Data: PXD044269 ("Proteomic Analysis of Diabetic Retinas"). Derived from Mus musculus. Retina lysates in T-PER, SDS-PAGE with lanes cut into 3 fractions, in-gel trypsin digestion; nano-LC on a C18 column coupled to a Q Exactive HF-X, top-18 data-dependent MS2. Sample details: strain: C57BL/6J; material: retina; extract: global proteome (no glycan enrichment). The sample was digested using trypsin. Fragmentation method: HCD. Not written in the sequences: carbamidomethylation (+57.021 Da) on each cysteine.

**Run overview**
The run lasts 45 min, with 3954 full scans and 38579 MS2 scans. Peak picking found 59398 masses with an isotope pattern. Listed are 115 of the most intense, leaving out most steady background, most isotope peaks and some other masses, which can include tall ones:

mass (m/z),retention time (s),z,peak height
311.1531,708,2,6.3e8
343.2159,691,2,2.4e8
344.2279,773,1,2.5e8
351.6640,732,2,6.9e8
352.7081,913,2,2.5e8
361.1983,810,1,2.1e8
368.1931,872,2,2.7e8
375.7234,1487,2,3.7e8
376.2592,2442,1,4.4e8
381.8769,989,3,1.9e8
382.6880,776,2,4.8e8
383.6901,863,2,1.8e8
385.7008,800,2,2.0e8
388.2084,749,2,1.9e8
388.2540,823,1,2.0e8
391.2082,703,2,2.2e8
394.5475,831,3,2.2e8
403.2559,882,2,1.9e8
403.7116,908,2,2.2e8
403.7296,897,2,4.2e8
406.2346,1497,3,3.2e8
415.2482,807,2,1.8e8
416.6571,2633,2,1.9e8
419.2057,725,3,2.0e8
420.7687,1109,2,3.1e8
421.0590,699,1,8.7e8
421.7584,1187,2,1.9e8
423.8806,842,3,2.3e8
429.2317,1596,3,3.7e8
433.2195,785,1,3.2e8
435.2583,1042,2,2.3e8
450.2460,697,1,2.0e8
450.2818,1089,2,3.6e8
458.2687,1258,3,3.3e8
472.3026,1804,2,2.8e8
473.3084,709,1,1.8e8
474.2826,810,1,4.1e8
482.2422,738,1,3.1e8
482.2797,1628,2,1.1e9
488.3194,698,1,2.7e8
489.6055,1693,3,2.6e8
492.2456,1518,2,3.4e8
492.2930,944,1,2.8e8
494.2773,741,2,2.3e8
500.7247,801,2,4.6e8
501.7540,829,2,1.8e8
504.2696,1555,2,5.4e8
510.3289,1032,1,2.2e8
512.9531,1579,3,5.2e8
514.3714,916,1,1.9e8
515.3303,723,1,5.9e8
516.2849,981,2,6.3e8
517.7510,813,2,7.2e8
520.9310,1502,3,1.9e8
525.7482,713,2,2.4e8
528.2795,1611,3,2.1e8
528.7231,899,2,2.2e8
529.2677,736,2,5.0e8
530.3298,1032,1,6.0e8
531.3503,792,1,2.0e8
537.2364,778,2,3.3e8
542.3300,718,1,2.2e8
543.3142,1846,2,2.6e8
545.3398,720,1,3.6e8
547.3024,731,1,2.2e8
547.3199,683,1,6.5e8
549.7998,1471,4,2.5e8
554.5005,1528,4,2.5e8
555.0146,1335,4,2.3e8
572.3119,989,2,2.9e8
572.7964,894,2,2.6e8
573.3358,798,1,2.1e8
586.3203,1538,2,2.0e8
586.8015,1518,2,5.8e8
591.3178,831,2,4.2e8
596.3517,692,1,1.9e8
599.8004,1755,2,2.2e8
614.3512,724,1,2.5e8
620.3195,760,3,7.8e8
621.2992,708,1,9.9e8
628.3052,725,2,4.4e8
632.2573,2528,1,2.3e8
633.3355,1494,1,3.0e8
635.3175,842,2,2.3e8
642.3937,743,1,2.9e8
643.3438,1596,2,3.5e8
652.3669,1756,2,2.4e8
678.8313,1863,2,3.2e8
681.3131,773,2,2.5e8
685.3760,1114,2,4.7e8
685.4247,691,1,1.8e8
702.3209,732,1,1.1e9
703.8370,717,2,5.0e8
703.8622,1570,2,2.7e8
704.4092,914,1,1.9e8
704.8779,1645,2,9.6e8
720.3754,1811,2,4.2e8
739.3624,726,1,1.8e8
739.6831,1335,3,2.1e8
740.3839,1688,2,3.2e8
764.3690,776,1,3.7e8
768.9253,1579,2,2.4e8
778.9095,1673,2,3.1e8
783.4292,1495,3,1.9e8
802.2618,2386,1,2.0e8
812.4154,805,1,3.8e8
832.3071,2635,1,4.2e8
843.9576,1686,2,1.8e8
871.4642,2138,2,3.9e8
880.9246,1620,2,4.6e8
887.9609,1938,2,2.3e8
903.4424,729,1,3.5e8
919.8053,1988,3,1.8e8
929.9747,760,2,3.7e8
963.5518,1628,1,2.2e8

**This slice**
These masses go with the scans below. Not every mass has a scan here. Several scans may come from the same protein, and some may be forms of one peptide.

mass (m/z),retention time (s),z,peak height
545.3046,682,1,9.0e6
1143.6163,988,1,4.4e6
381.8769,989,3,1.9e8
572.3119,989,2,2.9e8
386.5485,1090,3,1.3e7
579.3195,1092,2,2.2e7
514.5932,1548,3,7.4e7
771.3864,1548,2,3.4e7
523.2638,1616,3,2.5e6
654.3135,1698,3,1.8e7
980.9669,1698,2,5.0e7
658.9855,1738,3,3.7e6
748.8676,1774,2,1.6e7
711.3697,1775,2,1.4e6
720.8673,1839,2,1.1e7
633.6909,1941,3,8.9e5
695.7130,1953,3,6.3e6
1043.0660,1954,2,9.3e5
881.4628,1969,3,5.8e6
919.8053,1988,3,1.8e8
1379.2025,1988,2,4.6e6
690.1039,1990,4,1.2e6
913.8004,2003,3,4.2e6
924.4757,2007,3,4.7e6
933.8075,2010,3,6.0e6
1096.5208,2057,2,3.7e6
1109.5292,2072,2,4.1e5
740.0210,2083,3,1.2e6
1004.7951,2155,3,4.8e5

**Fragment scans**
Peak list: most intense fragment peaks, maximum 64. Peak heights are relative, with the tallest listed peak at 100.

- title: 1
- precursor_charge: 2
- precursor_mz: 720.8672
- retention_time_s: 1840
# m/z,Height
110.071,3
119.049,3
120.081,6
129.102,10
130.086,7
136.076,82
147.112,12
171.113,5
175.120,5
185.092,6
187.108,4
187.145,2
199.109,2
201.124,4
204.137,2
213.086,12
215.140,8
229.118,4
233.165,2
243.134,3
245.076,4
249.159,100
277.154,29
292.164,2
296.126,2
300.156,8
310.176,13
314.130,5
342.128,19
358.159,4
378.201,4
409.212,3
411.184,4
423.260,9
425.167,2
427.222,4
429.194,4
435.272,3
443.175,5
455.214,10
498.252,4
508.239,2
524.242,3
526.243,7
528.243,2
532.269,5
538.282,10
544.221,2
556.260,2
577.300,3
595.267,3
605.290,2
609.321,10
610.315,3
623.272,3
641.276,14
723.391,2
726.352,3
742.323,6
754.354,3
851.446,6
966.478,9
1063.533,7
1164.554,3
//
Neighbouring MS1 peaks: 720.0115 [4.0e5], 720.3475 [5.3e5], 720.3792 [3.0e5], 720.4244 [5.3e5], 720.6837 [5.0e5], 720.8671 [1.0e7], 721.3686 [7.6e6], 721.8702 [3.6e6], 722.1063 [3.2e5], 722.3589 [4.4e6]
Top candidate: YITPDQ[+0.9840]LADLYK
Match probability: 70%
From: Alpha-enolase (Eno1, P17182), if the peptide is right
Peak annotations:
y1 147.112
y2 310.176
y3 423.260
y4 538.282
y5 609.321
y7 851.446
y8 966.478
y9 1063.533
y9++ 532.269
b2 277.154
b3 378.201
y1-H2O 129.102
y1-NH3 130.086
y2-H2O 292.164
a2 249.159
int(TP-CO) 171.113
int(PD-CO) 185.092
int(IT-CO) 187.145
int(TP) 199.109
int(DL-CO) 201.124
int(PD) 213.086
int(IT) 215.140
int(DL) 229.118
int(Q[+0.9840]L) 243.134
int(DQ[+0.9840]) 245.076
int(LAD) 300.156
int(PDQ[+0.9840]) 342.128
int(DQ[+0.9840]L) 358.159
int(DQ[+0.9840]LA) 429.194
int(TPDQ[+0.9840]) 443.175
int(PDQ[+0.9840]L) 455.214
int(PDQ[+0.9840]LAD) 641.276
imm(Y) 136.076

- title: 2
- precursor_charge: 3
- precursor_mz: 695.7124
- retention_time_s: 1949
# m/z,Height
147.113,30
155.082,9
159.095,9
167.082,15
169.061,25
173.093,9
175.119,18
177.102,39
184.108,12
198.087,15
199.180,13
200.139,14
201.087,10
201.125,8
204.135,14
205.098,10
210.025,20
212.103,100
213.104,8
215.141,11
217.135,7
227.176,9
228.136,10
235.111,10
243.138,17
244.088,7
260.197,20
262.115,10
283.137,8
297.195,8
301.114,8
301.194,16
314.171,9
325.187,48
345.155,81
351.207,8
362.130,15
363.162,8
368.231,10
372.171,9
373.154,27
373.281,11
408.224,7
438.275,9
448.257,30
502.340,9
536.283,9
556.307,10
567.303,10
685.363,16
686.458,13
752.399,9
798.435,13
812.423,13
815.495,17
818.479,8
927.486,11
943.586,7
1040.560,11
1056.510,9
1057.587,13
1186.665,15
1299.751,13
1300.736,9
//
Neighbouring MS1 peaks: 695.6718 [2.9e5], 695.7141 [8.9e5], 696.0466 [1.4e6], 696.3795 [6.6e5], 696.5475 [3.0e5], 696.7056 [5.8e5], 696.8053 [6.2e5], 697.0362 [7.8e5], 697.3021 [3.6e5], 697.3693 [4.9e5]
Top candidate: EGGFAPNILENKEALELLK
Match probability: 99%
From: Alpha-enolase (Eno1, P17182)
Peak annotations:
y1 147.113
y2 260.197
y3 373.281
y6 686.458
y7 815.495
y8 943.586
y10 1186.665
y11 1299.751
b3 244.088
b2-H2O 169.061
b4-H2O 373.154

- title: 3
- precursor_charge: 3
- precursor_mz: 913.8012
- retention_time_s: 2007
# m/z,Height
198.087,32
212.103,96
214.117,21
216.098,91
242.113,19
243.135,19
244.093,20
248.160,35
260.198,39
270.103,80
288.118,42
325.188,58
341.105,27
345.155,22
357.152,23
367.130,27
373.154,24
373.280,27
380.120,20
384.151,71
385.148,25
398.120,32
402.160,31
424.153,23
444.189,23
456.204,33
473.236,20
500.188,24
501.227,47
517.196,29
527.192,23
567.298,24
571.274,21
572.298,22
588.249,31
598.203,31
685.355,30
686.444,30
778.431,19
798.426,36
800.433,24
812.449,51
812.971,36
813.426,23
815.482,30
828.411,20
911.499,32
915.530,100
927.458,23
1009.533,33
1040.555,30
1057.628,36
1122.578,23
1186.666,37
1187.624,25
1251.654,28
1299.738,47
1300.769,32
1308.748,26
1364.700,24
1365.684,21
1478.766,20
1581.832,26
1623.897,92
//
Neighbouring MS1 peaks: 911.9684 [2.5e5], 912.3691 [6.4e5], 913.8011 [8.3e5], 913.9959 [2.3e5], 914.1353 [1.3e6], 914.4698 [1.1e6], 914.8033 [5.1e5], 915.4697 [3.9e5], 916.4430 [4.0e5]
Top candidate: unassigned

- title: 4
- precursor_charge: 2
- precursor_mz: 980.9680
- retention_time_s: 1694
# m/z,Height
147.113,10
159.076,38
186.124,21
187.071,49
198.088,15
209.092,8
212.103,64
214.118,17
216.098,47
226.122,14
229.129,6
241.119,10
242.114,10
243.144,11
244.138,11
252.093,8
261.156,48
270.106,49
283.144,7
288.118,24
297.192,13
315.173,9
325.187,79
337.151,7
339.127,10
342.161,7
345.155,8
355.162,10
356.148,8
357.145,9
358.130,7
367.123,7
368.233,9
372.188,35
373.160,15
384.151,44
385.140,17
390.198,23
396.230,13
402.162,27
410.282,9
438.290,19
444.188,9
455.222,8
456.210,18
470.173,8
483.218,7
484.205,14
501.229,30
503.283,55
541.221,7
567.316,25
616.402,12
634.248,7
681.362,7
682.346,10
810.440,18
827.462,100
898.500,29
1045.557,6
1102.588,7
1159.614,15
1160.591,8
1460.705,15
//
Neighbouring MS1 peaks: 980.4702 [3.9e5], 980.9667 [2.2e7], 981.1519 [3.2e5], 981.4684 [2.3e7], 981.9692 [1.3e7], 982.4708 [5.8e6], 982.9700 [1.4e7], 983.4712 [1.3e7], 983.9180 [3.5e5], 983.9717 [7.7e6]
Top candidate: DATNVGDEGGFAPNILENK
Match probability: 99%
From: Alpha-enolase (Eno1, P17182)
Peak annotations:
y1 147.113
y2 261.156
y3 390.198
y4 503.283
y7 827.462
y8 898.500
y10 1102.588
y11 1159.614
y14 1460.705
b2 187.071
b3 288.118
b4 402.162
b5 501.229
y2-H2O 243.144
y3-H2O 372.188
y7-NH3 810.440
b3-H2O 270.106
b4-H2O 384.151
b5-H2O 483.218
b5-NH3 484.205
b6-NH3 541.221
a2 159.076
int(NV-CO) 186.124
int(TN-H2O) 198.088
int(PN) 212.103
int(NV) 214.118
int(TN) 216.098
int(PNI) 325.187
int(PNILE) 567.316

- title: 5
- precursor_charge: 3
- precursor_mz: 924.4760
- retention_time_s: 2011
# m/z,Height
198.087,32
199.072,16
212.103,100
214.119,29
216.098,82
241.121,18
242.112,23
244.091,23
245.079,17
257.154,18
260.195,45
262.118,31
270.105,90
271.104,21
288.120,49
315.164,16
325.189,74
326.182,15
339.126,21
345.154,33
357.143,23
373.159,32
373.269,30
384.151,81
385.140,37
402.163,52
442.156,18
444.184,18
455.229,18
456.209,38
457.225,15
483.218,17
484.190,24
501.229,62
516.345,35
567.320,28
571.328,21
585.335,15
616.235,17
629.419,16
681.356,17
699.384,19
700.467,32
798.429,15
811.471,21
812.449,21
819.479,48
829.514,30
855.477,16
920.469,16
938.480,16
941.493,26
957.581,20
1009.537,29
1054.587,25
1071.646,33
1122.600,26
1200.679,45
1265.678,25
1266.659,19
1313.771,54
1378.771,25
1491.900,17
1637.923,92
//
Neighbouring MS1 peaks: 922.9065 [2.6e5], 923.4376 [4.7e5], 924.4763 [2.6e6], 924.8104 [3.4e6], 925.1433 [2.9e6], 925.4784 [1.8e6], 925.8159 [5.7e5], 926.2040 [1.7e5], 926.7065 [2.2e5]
Relative to scan 4, the neutral mass is about 810.48 Da heavier. Shared peaks include that scan's b3, b4 and b5. Moved by the same mass: that scan's y1 to 957.581 (y8 here), y2 to 1071.646 (y9 here), y3 to 1200.679 (y10 here), y4 to 1313.771 (y11 here), y7 to 1637.923 (y14 here).
Top candidate: DATNVGDEGGFAPNILENKEALE[+14.0157]LLK
Match probability: 85%
From: Alpha-enolase (Eno1, P17182)
Peak annotations:
y2 260.195
y4 516.345
y5 629.419
y6 700.467
y7 829.514
y8 957.581
y9 1071.646
y10 1200.679
y11 1313.771
y14 1637.923
y14++ 819.479
b3 288.120
b4 402.163
b5 501.229
b3-H2O 270.105
b4-H2O 384.151
b4-NH3 385.140
b5-H2O 483.218
int(TN-H2O) 198.087
int(PN) 212.103
int(NV) 214.119
int(TN) 216.098
int(DE) 245.079
int(GGF) 262.118
int(TNV) 315.164
int(PNI) 325.189
int(PNILEN) 681.356

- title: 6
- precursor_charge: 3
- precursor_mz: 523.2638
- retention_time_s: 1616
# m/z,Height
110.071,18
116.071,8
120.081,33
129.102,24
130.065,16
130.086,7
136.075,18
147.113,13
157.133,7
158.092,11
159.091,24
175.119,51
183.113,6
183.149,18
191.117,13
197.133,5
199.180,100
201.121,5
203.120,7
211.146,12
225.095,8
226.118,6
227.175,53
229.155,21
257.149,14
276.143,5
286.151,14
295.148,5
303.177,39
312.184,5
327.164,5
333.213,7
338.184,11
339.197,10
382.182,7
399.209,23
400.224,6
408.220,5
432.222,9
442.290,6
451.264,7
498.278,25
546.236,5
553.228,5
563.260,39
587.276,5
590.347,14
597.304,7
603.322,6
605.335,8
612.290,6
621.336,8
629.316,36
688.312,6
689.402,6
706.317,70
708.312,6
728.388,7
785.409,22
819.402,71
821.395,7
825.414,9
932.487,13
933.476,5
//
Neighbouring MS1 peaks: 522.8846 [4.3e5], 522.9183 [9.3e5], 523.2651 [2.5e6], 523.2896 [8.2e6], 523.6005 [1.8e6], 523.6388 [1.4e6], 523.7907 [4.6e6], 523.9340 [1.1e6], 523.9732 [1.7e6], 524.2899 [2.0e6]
Top candidate: [+26.0157]-LAQSNGWGVMVSHR
Match probability: 85%
From: Alpha-enolase (Eno1, P17182) (or a close relative)
Peak annotations:
y1 175.119
y2 312.184
y3 399.209
y4 498.278
y5 629.316
y6 728.388
y7 785.409
b2 211.146
b3 339.197
b6 597.304
y1-NH3 158.092
y2-NH3 295.148
y3-NH3 382.182
y5-NH3 612.290
y10-NH3++ 563.260
b4-H2O 408.220
a2 183.149
imm(H) 110.071
imm(W) 159.091

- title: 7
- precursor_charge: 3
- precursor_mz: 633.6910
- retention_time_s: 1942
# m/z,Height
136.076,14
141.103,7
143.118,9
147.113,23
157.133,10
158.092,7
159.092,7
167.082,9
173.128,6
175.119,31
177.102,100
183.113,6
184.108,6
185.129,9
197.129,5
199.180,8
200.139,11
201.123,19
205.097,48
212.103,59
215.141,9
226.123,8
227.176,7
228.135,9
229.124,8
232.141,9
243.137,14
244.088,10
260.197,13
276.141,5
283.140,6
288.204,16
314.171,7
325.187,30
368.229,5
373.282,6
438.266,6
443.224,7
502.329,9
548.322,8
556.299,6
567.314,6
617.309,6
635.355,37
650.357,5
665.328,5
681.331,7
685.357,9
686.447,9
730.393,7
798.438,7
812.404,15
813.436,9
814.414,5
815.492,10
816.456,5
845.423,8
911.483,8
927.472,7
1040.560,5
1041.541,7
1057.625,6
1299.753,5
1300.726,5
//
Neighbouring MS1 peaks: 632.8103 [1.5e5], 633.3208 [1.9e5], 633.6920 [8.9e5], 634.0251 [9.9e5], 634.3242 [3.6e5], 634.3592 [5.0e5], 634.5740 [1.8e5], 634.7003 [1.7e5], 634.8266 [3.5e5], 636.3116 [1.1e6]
Relative to scan 2, this peptide measures about 186.06 Da lighter. The peaks in common include that scan's y1, y2, y3, y6, y7 and y11.
Top candidate: GFAPNILENKEALELLK
Match probability: 99%
From: Alpha-enolase (Eno1, P17182)
Peak annotations:
y1 147.113
y2 260.197
y3 373.282
y4 502.329
y6 686.447
y7 815.492
y9 1057.625
y11 1299.753
b2 205.097
a2 177.102
int(APN) 283.140
int(EAL) 314.171
int(PNI) 325.187
int(NKEA) 443.224
int(PNILE) 567.314

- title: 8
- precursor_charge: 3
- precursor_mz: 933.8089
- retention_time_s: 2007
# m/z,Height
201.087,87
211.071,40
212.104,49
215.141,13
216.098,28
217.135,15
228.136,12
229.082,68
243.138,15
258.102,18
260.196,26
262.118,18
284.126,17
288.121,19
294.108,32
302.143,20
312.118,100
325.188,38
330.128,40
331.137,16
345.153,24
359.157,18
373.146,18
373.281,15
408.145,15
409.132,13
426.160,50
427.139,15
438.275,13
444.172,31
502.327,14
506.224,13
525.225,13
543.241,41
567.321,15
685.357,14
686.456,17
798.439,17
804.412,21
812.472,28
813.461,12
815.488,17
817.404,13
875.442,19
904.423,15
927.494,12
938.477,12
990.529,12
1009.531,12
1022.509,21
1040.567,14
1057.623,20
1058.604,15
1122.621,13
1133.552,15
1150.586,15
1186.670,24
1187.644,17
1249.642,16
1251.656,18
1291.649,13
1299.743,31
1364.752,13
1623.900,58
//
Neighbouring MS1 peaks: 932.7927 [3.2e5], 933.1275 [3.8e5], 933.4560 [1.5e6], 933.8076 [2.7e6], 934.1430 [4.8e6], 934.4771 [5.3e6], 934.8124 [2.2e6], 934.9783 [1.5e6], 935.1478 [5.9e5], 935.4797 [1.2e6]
Against scan 2, this peptide measures about 714.29 Da heavier. Shared peaks include scan 2's y2, y3, y6, y7, y10 and y11.
Top candidate: [+42.0106]-DATNVGDEGGFAPNILENKEALELLK
Match probability: 90%
From: Alpha-enolase (Eno1, P17182)
Peak annotations:
y2 260.196
y3 373.281
y4 502.327
y6 686.456
y7 815.488
y9 1057.623
y10 1186.670
y11 1299.743
y14++ 812.472
b2 229.082
b3 330.128
b4 444.172
b5 543.241
b2-H2O 211.071
b3-H2O 312.118
b4-H2O 426.160
b4-NH3 427.139
b5-H2O 525.225
a2 201.087
int(PN) 212.104
int(TN) 216.098
int(NI) 228.136
int(GGF) 262.118
int(PNI) 325.188

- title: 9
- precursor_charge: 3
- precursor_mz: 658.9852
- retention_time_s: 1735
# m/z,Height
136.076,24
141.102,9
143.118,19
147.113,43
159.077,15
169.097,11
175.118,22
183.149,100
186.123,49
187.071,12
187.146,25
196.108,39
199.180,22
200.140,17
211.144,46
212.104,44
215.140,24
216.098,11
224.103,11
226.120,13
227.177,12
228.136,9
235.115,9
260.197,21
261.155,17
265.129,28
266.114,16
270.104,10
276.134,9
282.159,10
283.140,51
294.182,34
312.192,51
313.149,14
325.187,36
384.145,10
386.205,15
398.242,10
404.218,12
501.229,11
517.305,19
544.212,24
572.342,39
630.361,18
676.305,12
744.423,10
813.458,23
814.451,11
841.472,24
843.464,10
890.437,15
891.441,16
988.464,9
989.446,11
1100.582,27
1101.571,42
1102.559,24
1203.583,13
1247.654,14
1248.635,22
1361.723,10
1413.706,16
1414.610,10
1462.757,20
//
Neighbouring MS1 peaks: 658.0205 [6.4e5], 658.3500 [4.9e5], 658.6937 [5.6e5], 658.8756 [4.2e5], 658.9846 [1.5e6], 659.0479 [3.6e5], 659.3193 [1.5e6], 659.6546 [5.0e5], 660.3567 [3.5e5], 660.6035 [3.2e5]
Top candidate: DATNVGDEGGFAPNILE[+14.0157]NK
Match probability: 40%
From: Alpha-enolase (Eno1, P17182), if the peptide is right
Peak annotations:
y1 147.113
y2 261.155
y6 744.423
y7 841.472
b2 187.071
b5 501.229
y3-H2O 386.205
a2 159.077

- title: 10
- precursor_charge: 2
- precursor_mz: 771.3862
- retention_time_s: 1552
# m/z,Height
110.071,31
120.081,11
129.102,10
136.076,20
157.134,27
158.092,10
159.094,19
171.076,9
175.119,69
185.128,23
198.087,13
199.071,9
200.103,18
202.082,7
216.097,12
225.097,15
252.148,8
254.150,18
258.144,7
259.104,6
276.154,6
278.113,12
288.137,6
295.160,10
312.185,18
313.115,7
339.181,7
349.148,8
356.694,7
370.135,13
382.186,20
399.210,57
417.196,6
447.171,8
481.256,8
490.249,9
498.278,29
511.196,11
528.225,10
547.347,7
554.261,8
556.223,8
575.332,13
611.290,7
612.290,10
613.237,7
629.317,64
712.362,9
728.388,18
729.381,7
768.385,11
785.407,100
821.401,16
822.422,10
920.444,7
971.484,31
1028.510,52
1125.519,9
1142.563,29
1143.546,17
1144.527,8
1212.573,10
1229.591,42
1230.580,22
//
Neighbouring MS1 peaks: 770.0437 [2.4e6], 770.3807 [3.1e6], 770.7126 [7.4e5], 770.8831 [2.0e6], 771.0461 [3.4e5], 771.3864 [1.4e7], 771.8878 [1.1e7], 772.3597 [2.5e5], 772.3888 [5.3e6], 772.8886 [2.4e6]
Compared with scan 6, the neutral mass is about 26.01 Da lighter. Recurring here: scan 6's y1, y3, y4, y5, y6 and y7. Moved by the same mass: scan 6's b2 to 185.128.
Top candidate: LAQSNGWGVMVSHR
Match probability: 99%
From: Alpha-enolase (Eno1, P17182) (or a close relative)
Peak annotations:
y1 175.119
y3 399.210
y4 498.278
y5 629.317
y6 728.388
y7 785.407
y8 971.484
y9 1028.510
y10 1142.563
y11 1229.591
b2 185.128
b12 1230.580
y1-NH3 158.092
y3-NH3 382.186
y4-NH3 481.256
y5-NH3 612.290
y7-NH3 768.385
y10-NH3 1125.519
b6-NH3 554.261
b12-H2O 1212.573
a2 157.134
int(QS-H2O) 198.087
int(AQ) 200.103
int(SN) 202.082
int(QS) 216.097
int(SH) 225.097
int(SNG) 259.104
int(GVM) 288.137
imm(H) 110.071
imm(W) 159.094

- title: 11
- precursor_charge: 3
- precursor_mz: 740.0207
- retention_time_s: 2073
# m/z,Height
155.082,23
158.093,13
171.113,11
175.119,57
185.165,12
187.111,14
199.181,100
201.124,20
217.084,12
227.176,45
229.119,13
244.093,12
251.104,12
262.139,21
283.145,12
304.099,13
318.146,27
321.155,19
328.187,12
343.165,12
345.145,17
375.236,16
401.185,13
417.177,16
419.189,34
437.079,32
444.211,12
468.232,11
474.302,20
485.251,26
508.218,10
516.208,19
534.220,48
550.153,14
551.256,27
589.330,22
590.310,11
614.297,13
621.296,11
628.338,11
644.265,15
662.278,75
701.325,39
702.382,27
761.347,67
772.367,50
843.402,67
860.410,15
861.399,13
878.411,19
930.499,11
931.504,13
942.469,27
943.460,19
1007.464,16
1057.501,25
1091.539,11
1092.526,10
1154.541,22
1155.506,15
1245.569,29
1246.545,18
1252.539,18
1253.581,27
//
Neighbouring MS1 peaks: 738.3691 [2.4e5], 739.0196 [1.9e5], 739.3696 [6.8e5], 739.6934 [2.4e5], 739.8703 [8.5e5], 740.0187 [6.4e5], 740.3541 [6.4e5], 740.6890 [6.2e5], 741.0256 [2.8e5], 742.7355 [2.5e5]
Top candidate: [+26.0157]-AGYTDQVVIGMDVAASEFYR
Match probability: 90%
From: Alpha-enolase (Eno1, P17182)
Peak annotations:
y1 175.119
y3 485.251
y4 614.297
y5 701.325
y6 772.367
y7 843.402
y8 942.469
y9 1057.501
y11 1245.569
b2 155.082
b3 318.146
b4 419.189
b5 534.220
b6 662.278
b7 761.347
b8 860.410
y1-NH3 158.093
y2-NH3 321.155
b4-H2O 401.185
b5-H2O 516.208
b6-H2O 644.265
int(IG) 171.113
int(TD) 217.084
int(DQ) 244.093
int(GMD) 304.099
int(DQV) 343.165
int(TDQV) 444.211

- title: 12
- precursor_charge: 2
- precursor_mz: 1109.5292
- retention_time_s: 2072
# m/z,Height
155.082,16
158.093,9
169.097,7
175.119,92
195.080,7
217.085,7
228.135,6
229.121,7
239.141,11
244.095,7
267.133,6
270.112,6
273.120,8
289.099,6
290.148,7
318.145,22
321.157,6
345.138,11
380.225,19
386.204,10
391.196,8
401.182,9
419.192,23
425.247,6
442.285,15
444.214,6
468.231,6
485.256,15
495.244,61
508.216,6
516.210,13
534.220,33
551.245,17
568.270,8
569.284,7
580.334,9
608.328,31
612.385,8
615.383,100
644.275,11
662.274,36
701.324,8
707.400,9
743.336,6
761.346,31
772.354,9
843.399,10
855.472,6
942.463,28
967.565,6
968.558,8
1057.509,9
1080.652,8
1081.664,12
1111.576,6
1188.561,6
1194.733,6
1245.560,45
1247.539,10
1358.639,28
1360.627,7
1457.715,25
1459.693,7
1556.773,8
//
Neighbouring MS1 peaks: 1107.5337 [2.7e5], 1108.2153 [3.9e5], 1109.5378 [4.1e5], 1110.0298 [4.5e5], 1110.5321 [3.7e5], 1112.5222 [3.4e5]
Same neutral mass as scan 11, at another charge and at about the same time. The peaks in common include that scan's y1, y3, y5, y6, y7, y8, y9 and y11.
Top candidate: [+26.0157]-AGYTDQVVIGMDVAASEFYR
Match probability: 90%
From: Alpha-enolase (Eno1, P17182)
Peak annotations:
y1 175.119
y3 485.256
y5 701.324
y6 772.354
y7 843.399
y8 942.463
y9 1057.509
y11 1245.560
y12 1358.639
y13 1457.715
y14 1556.773
b2 155.082
b3 318.145
b4 419.192
b5 534.220
b6 662.274
b7 761.346
y1-NH3 158.093
y2-NH3 321.157
y3-NH3 468.231
b4-H2O 401.182
b5-H2O 516.210
b6-H2O 644.275
b7-H2O 743.336
a3 290.148
a4 391.196
int(QV) 228.135
int(DQ) 244.095
int(TDQ) 345.138

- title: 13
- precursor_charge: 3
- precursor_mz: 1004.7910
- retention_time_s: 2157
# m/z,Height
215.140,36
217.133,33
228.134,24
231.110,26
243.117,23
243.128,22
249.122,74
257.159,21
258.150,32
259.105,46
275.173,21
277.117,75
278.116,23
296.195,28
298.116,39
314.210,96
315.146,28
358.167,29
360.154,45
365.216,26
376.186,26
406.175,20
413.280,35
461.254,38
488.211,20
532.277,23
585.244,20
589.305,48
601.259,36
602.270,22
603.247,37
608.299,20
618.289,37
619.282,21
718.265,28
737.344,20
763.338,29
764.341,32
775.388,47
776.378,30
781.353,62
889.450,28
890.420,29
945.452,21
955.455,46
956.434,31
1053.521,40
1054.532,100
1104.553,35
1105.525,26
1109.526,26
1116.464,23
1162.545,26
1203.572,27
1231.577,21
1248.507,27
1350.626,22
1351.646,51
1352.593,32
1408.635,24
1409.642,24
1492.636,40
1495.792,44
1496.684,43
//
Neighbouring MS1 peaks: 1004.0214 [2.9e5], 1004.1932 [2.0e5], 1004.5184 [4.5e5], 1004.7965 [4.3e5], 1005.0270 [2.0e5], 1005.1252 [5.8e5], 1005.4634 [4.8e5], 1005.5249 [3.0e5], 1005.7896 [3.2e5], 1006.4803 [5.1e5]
Top candidate: [+42.0106]-SFVQNYPVVSIEDPFDQDDWGAWQK
Match probability: 40%
From: Alpha-enolase (Eno1, P17182), if the peptide is right
Peak annotations:
y2 275.173
y3 461.254
y5 589.305
y6 775.388
y7 890.420
y10 1248.507
y12 1492.636
b2 277.117
b3 376.186
b5 618.289
b6 781.353
y2-H2O 257.159
y9-NH3 1116.464
b2-H2O 259.105
b5-NH3 601.259
b6-H2O 763.338
a2 249.122
int(PVV) 296.195
int(WGA) 315.146
int(DPF) 360.154
int(QNY) 406.175
int(PFDQ) 488.211
int(PFDQDD) 718.265

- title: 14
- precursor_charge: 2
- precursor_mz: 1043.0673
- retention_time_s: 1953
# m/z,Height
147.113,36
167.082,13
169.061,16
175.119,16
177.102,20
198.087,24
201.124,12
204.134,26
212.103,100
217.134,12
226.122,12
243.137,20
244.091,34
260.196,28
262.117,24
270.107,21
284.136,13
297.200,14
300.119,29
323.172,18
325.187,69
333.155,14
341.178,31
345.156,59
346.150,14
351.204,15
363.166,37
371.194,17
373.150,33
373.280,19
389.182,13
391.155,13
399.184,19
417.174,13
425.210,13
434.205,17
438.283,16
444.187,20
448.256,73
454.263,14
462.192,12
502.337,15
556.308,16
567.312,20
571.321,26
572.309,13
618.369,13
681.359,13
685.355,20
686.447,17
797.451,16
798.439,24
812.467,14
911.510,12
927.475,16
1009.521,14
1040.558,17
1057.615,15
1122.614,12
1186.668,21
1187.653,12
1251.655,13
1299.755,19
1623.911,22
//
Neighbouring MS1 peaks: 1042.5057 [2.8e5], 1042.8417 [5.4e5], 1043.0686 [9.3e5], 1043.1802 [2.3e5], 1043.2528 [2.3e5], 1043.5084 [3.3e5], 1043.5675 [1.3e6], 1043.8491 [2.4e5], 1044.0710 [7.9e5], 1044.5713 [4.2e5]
Same neutral mass as scan 2, in a different charge state and at about the same time. The peaks in common include that scan's b3, y1, y2, y3, y6, y10 and y11.
Top candidate: EGGFAPNILENKEALELLK
Match probability: 99%
From: Alpha-enolase (Eno1, P17182)
Peak annotations:
y1 147.113
y2 260.196
y3 373.280
y6 686.447
y9 1057.615
y10 1186.668
y11 1299.755
y14 1623.911
y14++ 812.467
b3 244.091
b4 391.155
b5 462.192
b2-H2O 169.061
b4-H2O 373.150
b5-H2O 444.187
a4 363.166
a5 434.205
int(GGF) 262.117
int(PNI) 325.187
int(GGFA) 333.155
int(PNILE) 567.312
int(PNILEN) 681.359

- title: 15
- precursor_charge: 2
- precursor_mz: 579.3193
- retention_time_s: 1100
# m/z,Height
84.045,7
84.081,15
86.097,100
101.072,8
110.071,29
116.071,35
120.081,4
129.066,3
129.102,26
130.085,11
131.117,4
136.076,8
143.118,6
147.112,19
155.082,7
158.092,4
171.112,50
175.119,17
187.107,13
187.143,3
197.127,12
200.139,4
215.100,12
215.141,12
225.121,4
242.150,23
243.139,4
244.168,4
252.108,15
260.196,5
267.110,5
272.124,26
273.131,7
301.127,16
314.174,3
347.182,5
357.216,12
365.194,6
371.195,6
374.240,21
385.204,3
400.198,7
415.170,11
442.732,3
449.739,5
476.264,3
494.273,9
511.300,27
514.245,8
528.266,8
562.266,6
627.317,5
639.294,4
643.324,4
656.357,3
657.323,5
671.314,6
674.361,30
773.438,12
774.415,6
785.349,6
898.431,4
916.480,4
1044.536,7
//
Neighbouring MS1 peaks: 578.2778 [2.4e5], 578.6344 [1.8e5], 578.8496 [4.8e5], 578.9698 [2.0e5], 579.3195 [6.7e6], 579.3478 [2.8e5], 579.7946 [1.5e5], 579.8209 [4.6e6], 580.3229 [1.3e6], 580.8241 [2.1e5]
Top candidate: IGAE[+14.0157]VYHNLK
Match probability: 90%
From: Alpha-enolase (Eno1, P17182)
Peak annotations:
y1 147.112
y2 260.196
y3 374.240
y4 511.300
y5 674.361
y6 773.438
y7 916.480
y8++ 494.273
y9 1044.536
b2 171.112
b3 242.150
b4 385.204
b8 898.431
y1-H2O 129.102
y1-NH3 130.085
y3-NH3 357.216
y5-NH3 657.323
y7-H2O++ 449.739
a2 143.118
int(GA-CO) 101.072
int(GA) 129.066
int(AE[+14.0157]-CO) 187.107
int(AE[+14.0157]) 215.100
int(HN) 252.108
int(GAE[+14.0157]) 272.124
int(YH) 301.127
int(HNL) 365.194
int(VYH) 400.198
int(YHN) 415.170
imm(K-NH3) 84.081
imm(L/I) 86.097
imm(H) 110.071
imm(Y) 136.076

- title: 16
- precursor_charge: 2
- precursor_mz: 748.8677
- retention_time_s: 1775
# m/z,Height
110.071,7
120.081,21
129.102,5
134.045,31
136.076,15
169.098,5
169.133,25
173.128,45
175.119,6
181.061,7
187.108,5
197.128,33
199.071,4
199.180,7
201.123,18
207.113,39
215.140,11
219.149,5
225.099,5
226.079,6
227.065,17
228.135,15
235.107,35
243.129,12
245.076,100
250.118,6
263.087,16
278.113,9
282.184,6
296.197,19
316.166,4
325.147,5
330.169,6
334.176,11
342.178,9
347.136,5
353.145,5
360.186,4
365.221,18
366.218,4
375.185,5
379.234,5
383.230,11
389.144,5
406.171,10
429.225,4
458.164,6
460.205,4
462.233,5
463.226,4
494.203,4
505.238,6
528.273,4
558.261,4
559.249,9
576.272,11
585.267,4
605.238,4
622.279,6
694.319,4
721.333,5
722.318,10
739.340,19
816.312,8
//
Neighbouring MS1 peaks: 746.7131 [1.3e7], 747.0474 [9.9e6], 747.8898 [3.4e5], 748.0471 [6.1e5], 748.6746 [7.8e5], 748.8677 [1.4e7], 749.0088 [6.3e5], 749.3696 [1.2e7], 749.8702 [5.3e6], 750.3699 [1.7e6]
Top candidate: SFVQNYPVVSIED
Match probability: 99%
From: Alpha-enolase (Eno1, P17182)
Peak annotations:
y1 134.045
y2 263.087
b2 235.107
b3 334.176
b4 462.233
b5 576.272
b6 739.340
y2-H2O 245.076
b3-H2O 316.166
b5-H2O 558.261
b5-NH3 559.249
b6-H2O 721.333
b6-NH3 722.318
a2 207.113
int(VS-H2O) 169.098
int(PV-CO) 169.133
int(SI-CO) 173.128
int(VS) 187.108
int(PV) 197.128
int(SI) 201.123
int(VQ) 228.135
int(NY-CO) 250.118
int(NY) 278.113
int(PVV) 296.197
int(VQN) 342.178
int(PVVS) 383.230
int(QNY) 406.171
int(VQNY) 505.238
imm(F) 120.081
imm(Y) 136.076

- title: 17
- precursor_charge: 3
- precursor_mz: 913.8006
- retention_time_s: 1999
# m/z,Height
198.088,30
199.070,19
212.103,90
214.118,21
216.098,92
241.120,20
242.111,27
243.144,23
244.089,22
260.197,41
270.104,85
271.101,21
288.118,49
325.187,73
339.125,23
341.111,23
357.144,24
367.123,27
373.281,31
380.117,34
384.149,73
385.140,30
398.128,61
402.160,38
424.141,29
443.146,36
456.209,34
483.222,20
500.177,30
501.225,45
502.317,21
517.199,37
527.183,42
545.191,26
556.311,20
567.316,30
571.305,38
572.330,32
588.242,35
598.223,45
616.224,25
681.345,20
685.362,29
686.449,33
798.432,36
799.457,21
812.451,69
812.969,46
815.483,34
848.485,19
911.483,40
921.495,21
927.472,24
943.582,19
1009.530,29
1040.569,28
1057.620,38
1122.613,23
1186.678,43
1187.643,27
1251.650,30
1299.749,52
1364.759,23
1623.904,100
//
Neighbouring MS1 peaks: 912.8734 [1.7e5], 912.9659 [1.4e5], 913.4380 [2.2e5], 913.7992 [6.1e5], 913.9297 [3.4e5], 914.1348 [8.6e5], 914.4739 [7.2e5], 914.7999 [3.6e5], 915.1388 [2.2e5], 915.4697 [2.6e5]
Top candidate: no peptide assigned

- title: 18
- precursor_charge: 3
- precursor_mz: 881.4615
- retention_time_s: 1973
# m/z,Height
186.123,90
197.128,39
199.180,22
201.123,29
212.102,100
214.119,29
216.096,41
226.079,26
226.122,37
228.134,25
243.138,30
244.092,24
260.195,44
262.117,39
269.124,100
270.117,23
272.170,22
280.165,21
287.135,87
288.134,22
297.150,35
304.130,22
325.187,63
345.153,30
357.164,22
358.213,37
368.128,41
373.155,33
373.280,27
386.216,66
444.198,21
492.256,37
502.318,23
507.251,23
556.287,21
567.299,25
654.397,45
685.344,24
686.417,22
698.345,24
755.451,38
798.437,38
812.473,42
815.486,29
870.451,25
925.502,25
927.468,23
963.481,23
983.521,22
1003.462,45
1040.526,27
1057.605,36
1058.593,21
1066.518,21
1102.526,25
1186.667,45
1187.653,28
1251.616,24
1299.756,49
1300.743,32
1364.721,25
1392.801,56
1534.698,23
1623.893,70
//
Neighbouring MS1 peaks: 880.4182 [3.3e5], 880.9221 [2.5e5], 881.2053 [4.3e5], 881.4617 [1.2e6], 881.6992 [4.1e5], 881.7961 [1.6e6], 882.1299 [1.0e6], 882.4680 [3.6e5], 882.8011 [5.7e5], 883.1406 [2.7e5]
Against scan 14, the neutral mass is about 557.24 Da heavier. Shared peaks include scan 14's y2, y3, y9, y10, y11 and y14++.
Top candidate: ATNVGDEGGFAPNILENKEALELLK
Match probability: 90%
From: Alpha-enolase (Eno1, P17182)
Peak annotations:
y2 260.195
y3 373.280
y4 502.318
y7 815.486
y9 1057.605
y10 1186.667
y11 1299.756
y14++ 812.473
b3 287.135
b3-H2O 269.124
int(EGG) 244.092
int(GGF) 262.117
int(PNI) 325.187

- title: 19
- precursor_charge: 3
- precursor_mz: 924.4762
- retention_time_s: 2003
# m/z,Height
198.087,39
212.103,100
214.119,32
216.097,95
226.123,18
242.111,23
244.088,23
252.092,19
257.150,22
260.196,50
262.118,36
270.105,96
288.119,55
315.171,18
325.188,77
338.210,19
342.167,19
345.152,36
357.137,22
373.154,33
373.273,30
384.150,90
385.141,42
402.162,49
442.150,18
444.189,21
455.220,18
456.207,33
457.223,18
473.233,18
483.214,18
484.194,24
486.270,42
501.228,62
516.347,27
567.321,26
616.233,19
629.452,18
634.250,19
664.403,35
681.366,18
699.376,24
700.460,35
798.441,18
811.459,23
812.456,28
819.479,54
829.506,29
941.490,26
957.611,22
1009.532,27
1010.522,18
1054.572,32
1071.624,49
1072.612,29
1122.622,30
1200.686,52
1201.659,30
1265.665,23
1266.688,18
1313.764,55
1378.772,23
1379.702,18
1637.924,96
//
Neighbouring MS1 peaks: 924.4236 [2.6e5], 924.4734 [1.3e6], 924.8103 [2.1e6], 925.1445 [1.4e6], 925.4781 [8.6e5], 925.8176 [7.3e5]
Top candidate: DATNVGDEGGFAPNILENKEALE[+14.0157]LLK
Match probability: 40%
From: Alpha-enolase (Eno1, P17182), if the peptide is right
Peak annotations:
y2 260.196
y4 516.347
y6 700.460
y7 829.506
y8 957.611
y9 1071.624
y10 1200.686
y11 1313.764
y14 1637.924
y14++ 819.479
b3 288.119
b4 402.162
b5 501.228
b3-H2O 270.105
b4-H2O 384.150
b4-NH3 385.141
b5-H2O 483.214
a5 473.233
int(TN-H2O) 198.087
int(PN) 212.103
int(NV) 214.119
int(TN) 216.097
int(LE[+14.0157]) 257.150
int(GGF) 262.118
int(PNI) 325.188

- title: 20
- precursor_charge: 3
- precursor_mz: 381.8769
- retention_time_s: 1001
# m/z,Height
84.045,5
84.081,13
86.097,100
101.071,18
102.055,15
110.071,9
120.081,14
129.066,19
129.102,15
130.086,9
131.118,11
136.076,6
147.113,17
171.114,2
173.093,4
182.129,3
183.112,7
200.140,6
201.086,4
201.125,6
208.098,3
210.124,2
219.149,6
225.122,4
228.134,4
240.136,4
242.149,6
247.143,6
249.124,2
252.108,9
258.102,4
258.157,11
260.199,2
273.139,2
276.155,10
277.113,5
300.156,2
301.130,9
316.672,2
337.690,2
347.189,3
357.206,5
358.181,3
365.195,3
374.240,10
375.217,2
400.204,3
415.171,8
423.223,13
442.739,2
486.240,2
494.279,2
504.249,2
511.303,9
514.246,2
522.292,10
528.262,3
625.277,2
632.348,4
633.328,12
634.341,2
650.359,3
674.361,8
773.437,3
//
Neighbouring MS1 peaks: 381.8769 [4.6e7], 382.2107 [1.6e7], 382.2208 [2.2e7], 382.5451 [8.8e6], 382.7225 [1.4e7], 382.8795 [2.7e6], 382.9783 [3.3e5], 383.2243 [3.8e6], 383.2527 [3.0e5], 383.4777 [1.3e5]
Compared with scan 15, this peptide measures about 14.02 Da lighter. The peaks in common include scan 15's b2, b3, y1, y2, y3, y4, y5 and y6.
Top candidate: IGAEVYHNLK
Match probability: 99%
From: Alpha-enolase (Eno1, P17182)
Peak annotations:
y1 147.113
y2 260.199
y3 374.240
y4 511.303
y5 674.361
y5++ 337.690
y6 773.437
b2 171.114
b3 242.149
b6 633.328
y1-H2O 129.102
y1-NH3 130.086
y3-NH3 357.206
y4-NH3 494.279
y7-H2O++ 442.739
int(GA-CO) 101.071
int(GA) 129.066
int(AE-CO) 173.093
int(NL-CO) 200.140
int(AE) 201.086
int(NL) 228.134
int(HN) 252.108
int(YH-CO) 273.139
int(AEV) 300.156
int(YH) 301.130
int(HNL) 365.195
int(VYH) 400.204
int(VYHN) 514.246
int(YHNL) 528.262
imm(E-H2O) 84.045
imm(K-NH3) 84.081
imm(L/I) 86.097
imm(E) 102.055
imm(H) 110.071
imm(Y) 136.076

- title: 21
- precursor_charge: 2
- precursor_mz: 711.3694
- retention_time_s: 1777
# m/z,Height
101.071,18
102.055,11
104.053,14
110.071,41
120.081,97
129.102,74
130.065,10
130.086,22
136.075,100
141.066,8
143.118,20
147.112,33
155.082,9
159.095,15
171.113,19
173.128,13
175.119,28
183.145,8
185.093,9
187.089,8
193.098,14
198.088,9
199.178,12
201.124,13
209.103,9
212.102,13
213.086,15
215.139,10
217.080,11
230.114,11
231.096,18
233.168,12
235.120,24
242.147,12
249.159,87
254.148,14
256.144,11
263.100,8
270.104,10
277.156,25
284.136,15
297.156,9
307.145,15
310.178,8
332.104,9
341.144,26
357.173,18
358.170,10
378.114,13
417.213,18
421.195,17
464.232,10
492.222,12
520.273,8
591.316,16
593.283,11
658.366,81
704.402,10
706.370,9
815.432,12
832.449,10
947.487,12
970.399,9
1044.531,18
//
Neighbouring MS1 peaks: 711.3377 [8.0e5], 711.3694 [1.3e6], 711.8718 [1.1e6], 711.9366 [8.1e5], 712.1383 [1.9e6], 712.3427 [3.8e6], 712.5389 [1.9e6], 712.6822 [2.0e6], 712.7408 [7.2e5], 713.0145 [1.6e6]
Top candidate: YITPDQLAD[-18.0106]LYK
Match probability: 85%
From: Alpha-enolase (Eno1, P17182)
Peak annotations:
y1 147.112
y2 310.178
y4 520.273
y5 591.316
y6 704.402
y7 832.449
y8 947.487
y9 1044.531
b2 277.156
y1-H2O 129.102
y1-NH3 130.086
y7-NH3 815.432
a2 249.159
int(PDQ) 341.144
imm(Q) 101.071
imm(Y) 136.075

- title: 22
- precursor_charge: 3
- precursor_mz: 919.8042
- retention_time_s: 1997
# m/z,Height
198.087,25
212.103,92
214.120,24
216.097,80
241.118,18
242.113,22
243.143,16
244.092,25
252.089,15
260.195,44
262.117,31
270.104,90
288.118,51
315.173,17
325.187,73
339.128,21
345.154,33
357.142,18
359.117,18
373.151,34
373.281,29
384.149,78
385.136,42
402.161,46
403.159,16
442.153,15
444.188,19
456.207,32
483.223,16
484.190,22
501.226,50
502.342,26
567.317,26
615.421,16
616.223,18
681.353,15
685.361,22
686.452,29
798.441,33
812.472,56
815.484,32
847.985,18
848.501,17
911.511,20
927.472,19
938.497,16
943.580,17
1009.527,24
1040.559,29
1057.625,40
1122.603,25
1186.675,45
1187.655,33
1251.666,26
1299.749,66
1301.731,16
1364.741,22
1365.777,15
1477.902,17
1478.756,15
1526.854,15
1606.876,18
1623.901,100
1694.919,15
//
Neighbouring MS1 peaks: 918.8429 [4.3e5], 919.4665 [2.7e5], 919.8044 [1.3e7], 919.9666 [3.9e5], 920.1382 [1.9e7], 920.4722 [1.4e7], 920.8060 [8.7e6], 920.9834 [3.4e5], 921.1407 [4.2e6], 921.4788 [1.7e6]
Compared with scan 5, this peptide measures about 14.02 Da lighter. Shared peaks include that scan's b3, b4, b5 and y2. Shifted by that mass: that scan's y6 to 686.452, y7 to 815.484, y8 to 943.580, y9 to 1057.625, y10 to 1186.675.
Top candidate: DATNVGDEGGFAPNILENKEALELLK
Match probability: 99%
From: Alpha-enolase (Eno1, P17182)
Peak annotations:
y2 260.195
y3 373.281
y6 686.452
y7 815.484
y8 943.580
y9 1057.625
y10 1186.675
y11 1299.749
y13 1526.854
y14++ 812.472
y15++ 847.985
b3 288.118
b4 402.161
b5 501.226
y14-NH3 1606.876
b3-H2O 270.104
b4-H2O 384.149
b4-NH3 385.136
b5-H2O 483.223
int(TN-H2O) 198.087
int(PN) 212.103
int(NV) 214.120
int(TN) 216.097
int(NK) 243.143
int(EN) 244.092
int(GGF) 262.117
int(PNI) 325.187
int(GDEG) 359.117
int(PNILEN) 681.353

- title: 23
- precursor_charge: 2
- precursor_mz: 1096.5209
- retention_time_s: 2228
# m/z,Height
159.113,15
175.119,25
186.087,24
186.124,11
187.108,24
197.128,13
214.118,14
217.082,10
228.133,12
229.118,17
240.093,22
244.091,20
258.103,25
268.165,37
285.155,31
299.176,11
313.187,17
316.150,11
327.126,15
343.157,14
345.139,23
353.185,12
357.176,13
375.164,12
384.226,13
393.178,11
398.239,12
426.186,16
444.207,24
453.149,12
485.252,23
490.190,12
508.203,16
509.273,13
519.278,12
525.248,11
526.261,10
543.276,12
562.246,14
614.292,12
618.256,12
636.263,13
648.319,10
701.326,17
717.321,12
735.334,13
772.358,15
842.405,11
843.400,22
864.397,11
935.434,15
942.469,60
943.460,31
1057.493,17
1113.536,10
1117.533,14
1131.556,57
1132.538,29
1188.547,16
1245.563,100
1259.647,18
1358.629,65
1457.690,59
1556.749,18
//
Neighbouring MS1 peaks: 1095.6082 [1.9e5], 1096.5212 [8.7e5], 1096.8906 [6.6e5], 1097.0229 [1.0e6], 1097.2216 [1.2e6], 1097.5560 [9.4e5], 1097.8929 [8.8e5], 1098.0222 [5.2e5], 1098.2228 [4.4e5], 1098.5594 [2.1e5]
Compared with scan 11, the neutral mass is about 26.01 Da lighter. Recurring here: scan 11's y3, y4, y5, y6, y7, y8, y9 and y11. Moved by the same mass: scan 11's b4 to 393.178, b5 to 508.203, b6 to 636.263, b7 to 735.334.
Top candidate: AGYTDQVVIGMDVAASEFYR
Match probability: 99%
From: Alpha-enolase (Eno1, P17182)
Peak annotations:
y1 175.119
y3 485.252
y4 614.292
y5 701.326
y6 772.358
y7 843.400
y8 942.469
y9 1057.493
y10 1188.547
y11 1245.563
y12 1358.629
y13 1457.690
b4 393.178
b5 508.203
b6 636.263
b7 735.334
b4-H2O 375.164
b5-H2O 490.190
b6-H2O 618.256
b7-H2O 717.321
b11-H2O 1117.533
int(TD) 217.082
int(QV) 228.133
int(DQ) 244.091
int(TDQ) 345.139
int(DVAA) 357.176
int(TDQV) 444.207

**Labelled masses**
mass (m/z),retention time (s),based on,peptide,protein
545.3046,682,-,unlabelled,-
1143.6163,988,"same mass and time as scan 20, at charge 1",IGAEVYHNLK,Eno1
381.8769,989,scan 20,IGAEVYHNLK,Eno1
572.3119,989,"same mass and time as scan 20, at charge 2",IGAEVYHNLK,Eno1
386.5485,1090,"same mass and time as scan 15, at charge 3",IGAE[+14.0157]VYHNLK,Eno1
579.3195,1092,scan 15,IGAE[+14.0157]VYHNLK,Eno1
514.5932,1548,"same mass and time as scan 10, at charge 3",LAQSNGWGVMVSHR,Eno1 (or a close relative)
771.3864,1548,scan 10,LAQSNGWGVMVSHR,Eno1 (or a close relative)
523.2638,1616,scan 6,[+26.0157]-LAQSNGWGVMVSHR,Eno1 (or a close relative)
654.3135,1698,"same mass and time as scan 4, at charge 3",DATNVGDEGGFAPNILENK,Eno1
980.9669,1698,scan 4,DATNVGDEGGFAPNILENK,Eno1
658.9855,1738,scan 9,DATNVGDEGGFAPNILE[+14.0157]NK (only a guess),"Eno1, if the peptide is right"
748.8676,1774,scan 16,SFVQNYPVVSIED,Eno1
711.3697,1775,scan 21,YITPDQLAD[-18.0106]LYK,Eno1
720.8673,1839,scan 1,YITPDQ[+0.9840]LADLYK (uncertain),"Eno1, if the peptide is right"
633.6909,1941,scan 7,GFAPNILENKEALELLK,Eno1
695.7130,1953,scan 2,EGGFAPNILENKEALELLK,Eno1
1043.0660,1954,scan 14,EGGFAPNILENKEALELLK,Eno1
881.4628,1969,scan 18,ATNVGDEGGFAPNILENKEALELLK,Eno1
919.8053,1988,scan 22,DATNVGDEGGFAPNILENKEALELLK,Eno1
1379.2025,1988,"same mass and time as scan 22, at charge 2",DATNVGDEGGFAPNILENKEALELLK,Eno1
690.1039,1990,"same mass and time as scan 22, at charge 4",DATNVGDEGGFAPNILENKEALELLK,Eno1
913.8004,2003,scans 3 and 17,unlabelled,-
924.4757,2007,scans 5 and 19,DATNVGDEGGFAPNILENKEALE[+14.0157]LLK,Eno1
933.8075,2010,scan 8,[+42.0106]-DATNVGDEGGFAPNILENKEALELLK,Eno1
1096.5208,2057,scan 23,AGYTDQVVIGMDVAASEFYR,Eno1
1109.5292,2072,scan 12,[+26.0157]-AGYTDQVVIGMDVAASEFYR,Eno1
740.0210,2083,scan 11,[+26.0157]-AGYTDQVVIGMDVAASEFYR,Eno1
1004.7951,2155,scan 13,[+42.0106]-SFVQNYPVVSIEDPFDQDDWGAWQK (only a guess),"Eno1, if the peptide is right"

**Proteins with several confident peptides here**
- Scans 2, 4, 5, 6, 7, 8, 10, 11, 12, 14, 15, 16, 18, 20, 21, 22 and 23: 10 peptides of Alpha-enolase (Eno1, P17182). These scans cover residues 184-193, 203-228, 234-253, 270-294 and 359-372 of its 434 residues. 1 of the peptides could also come from a close relative. Scans 1, 9, 13 and 19 may belong here too.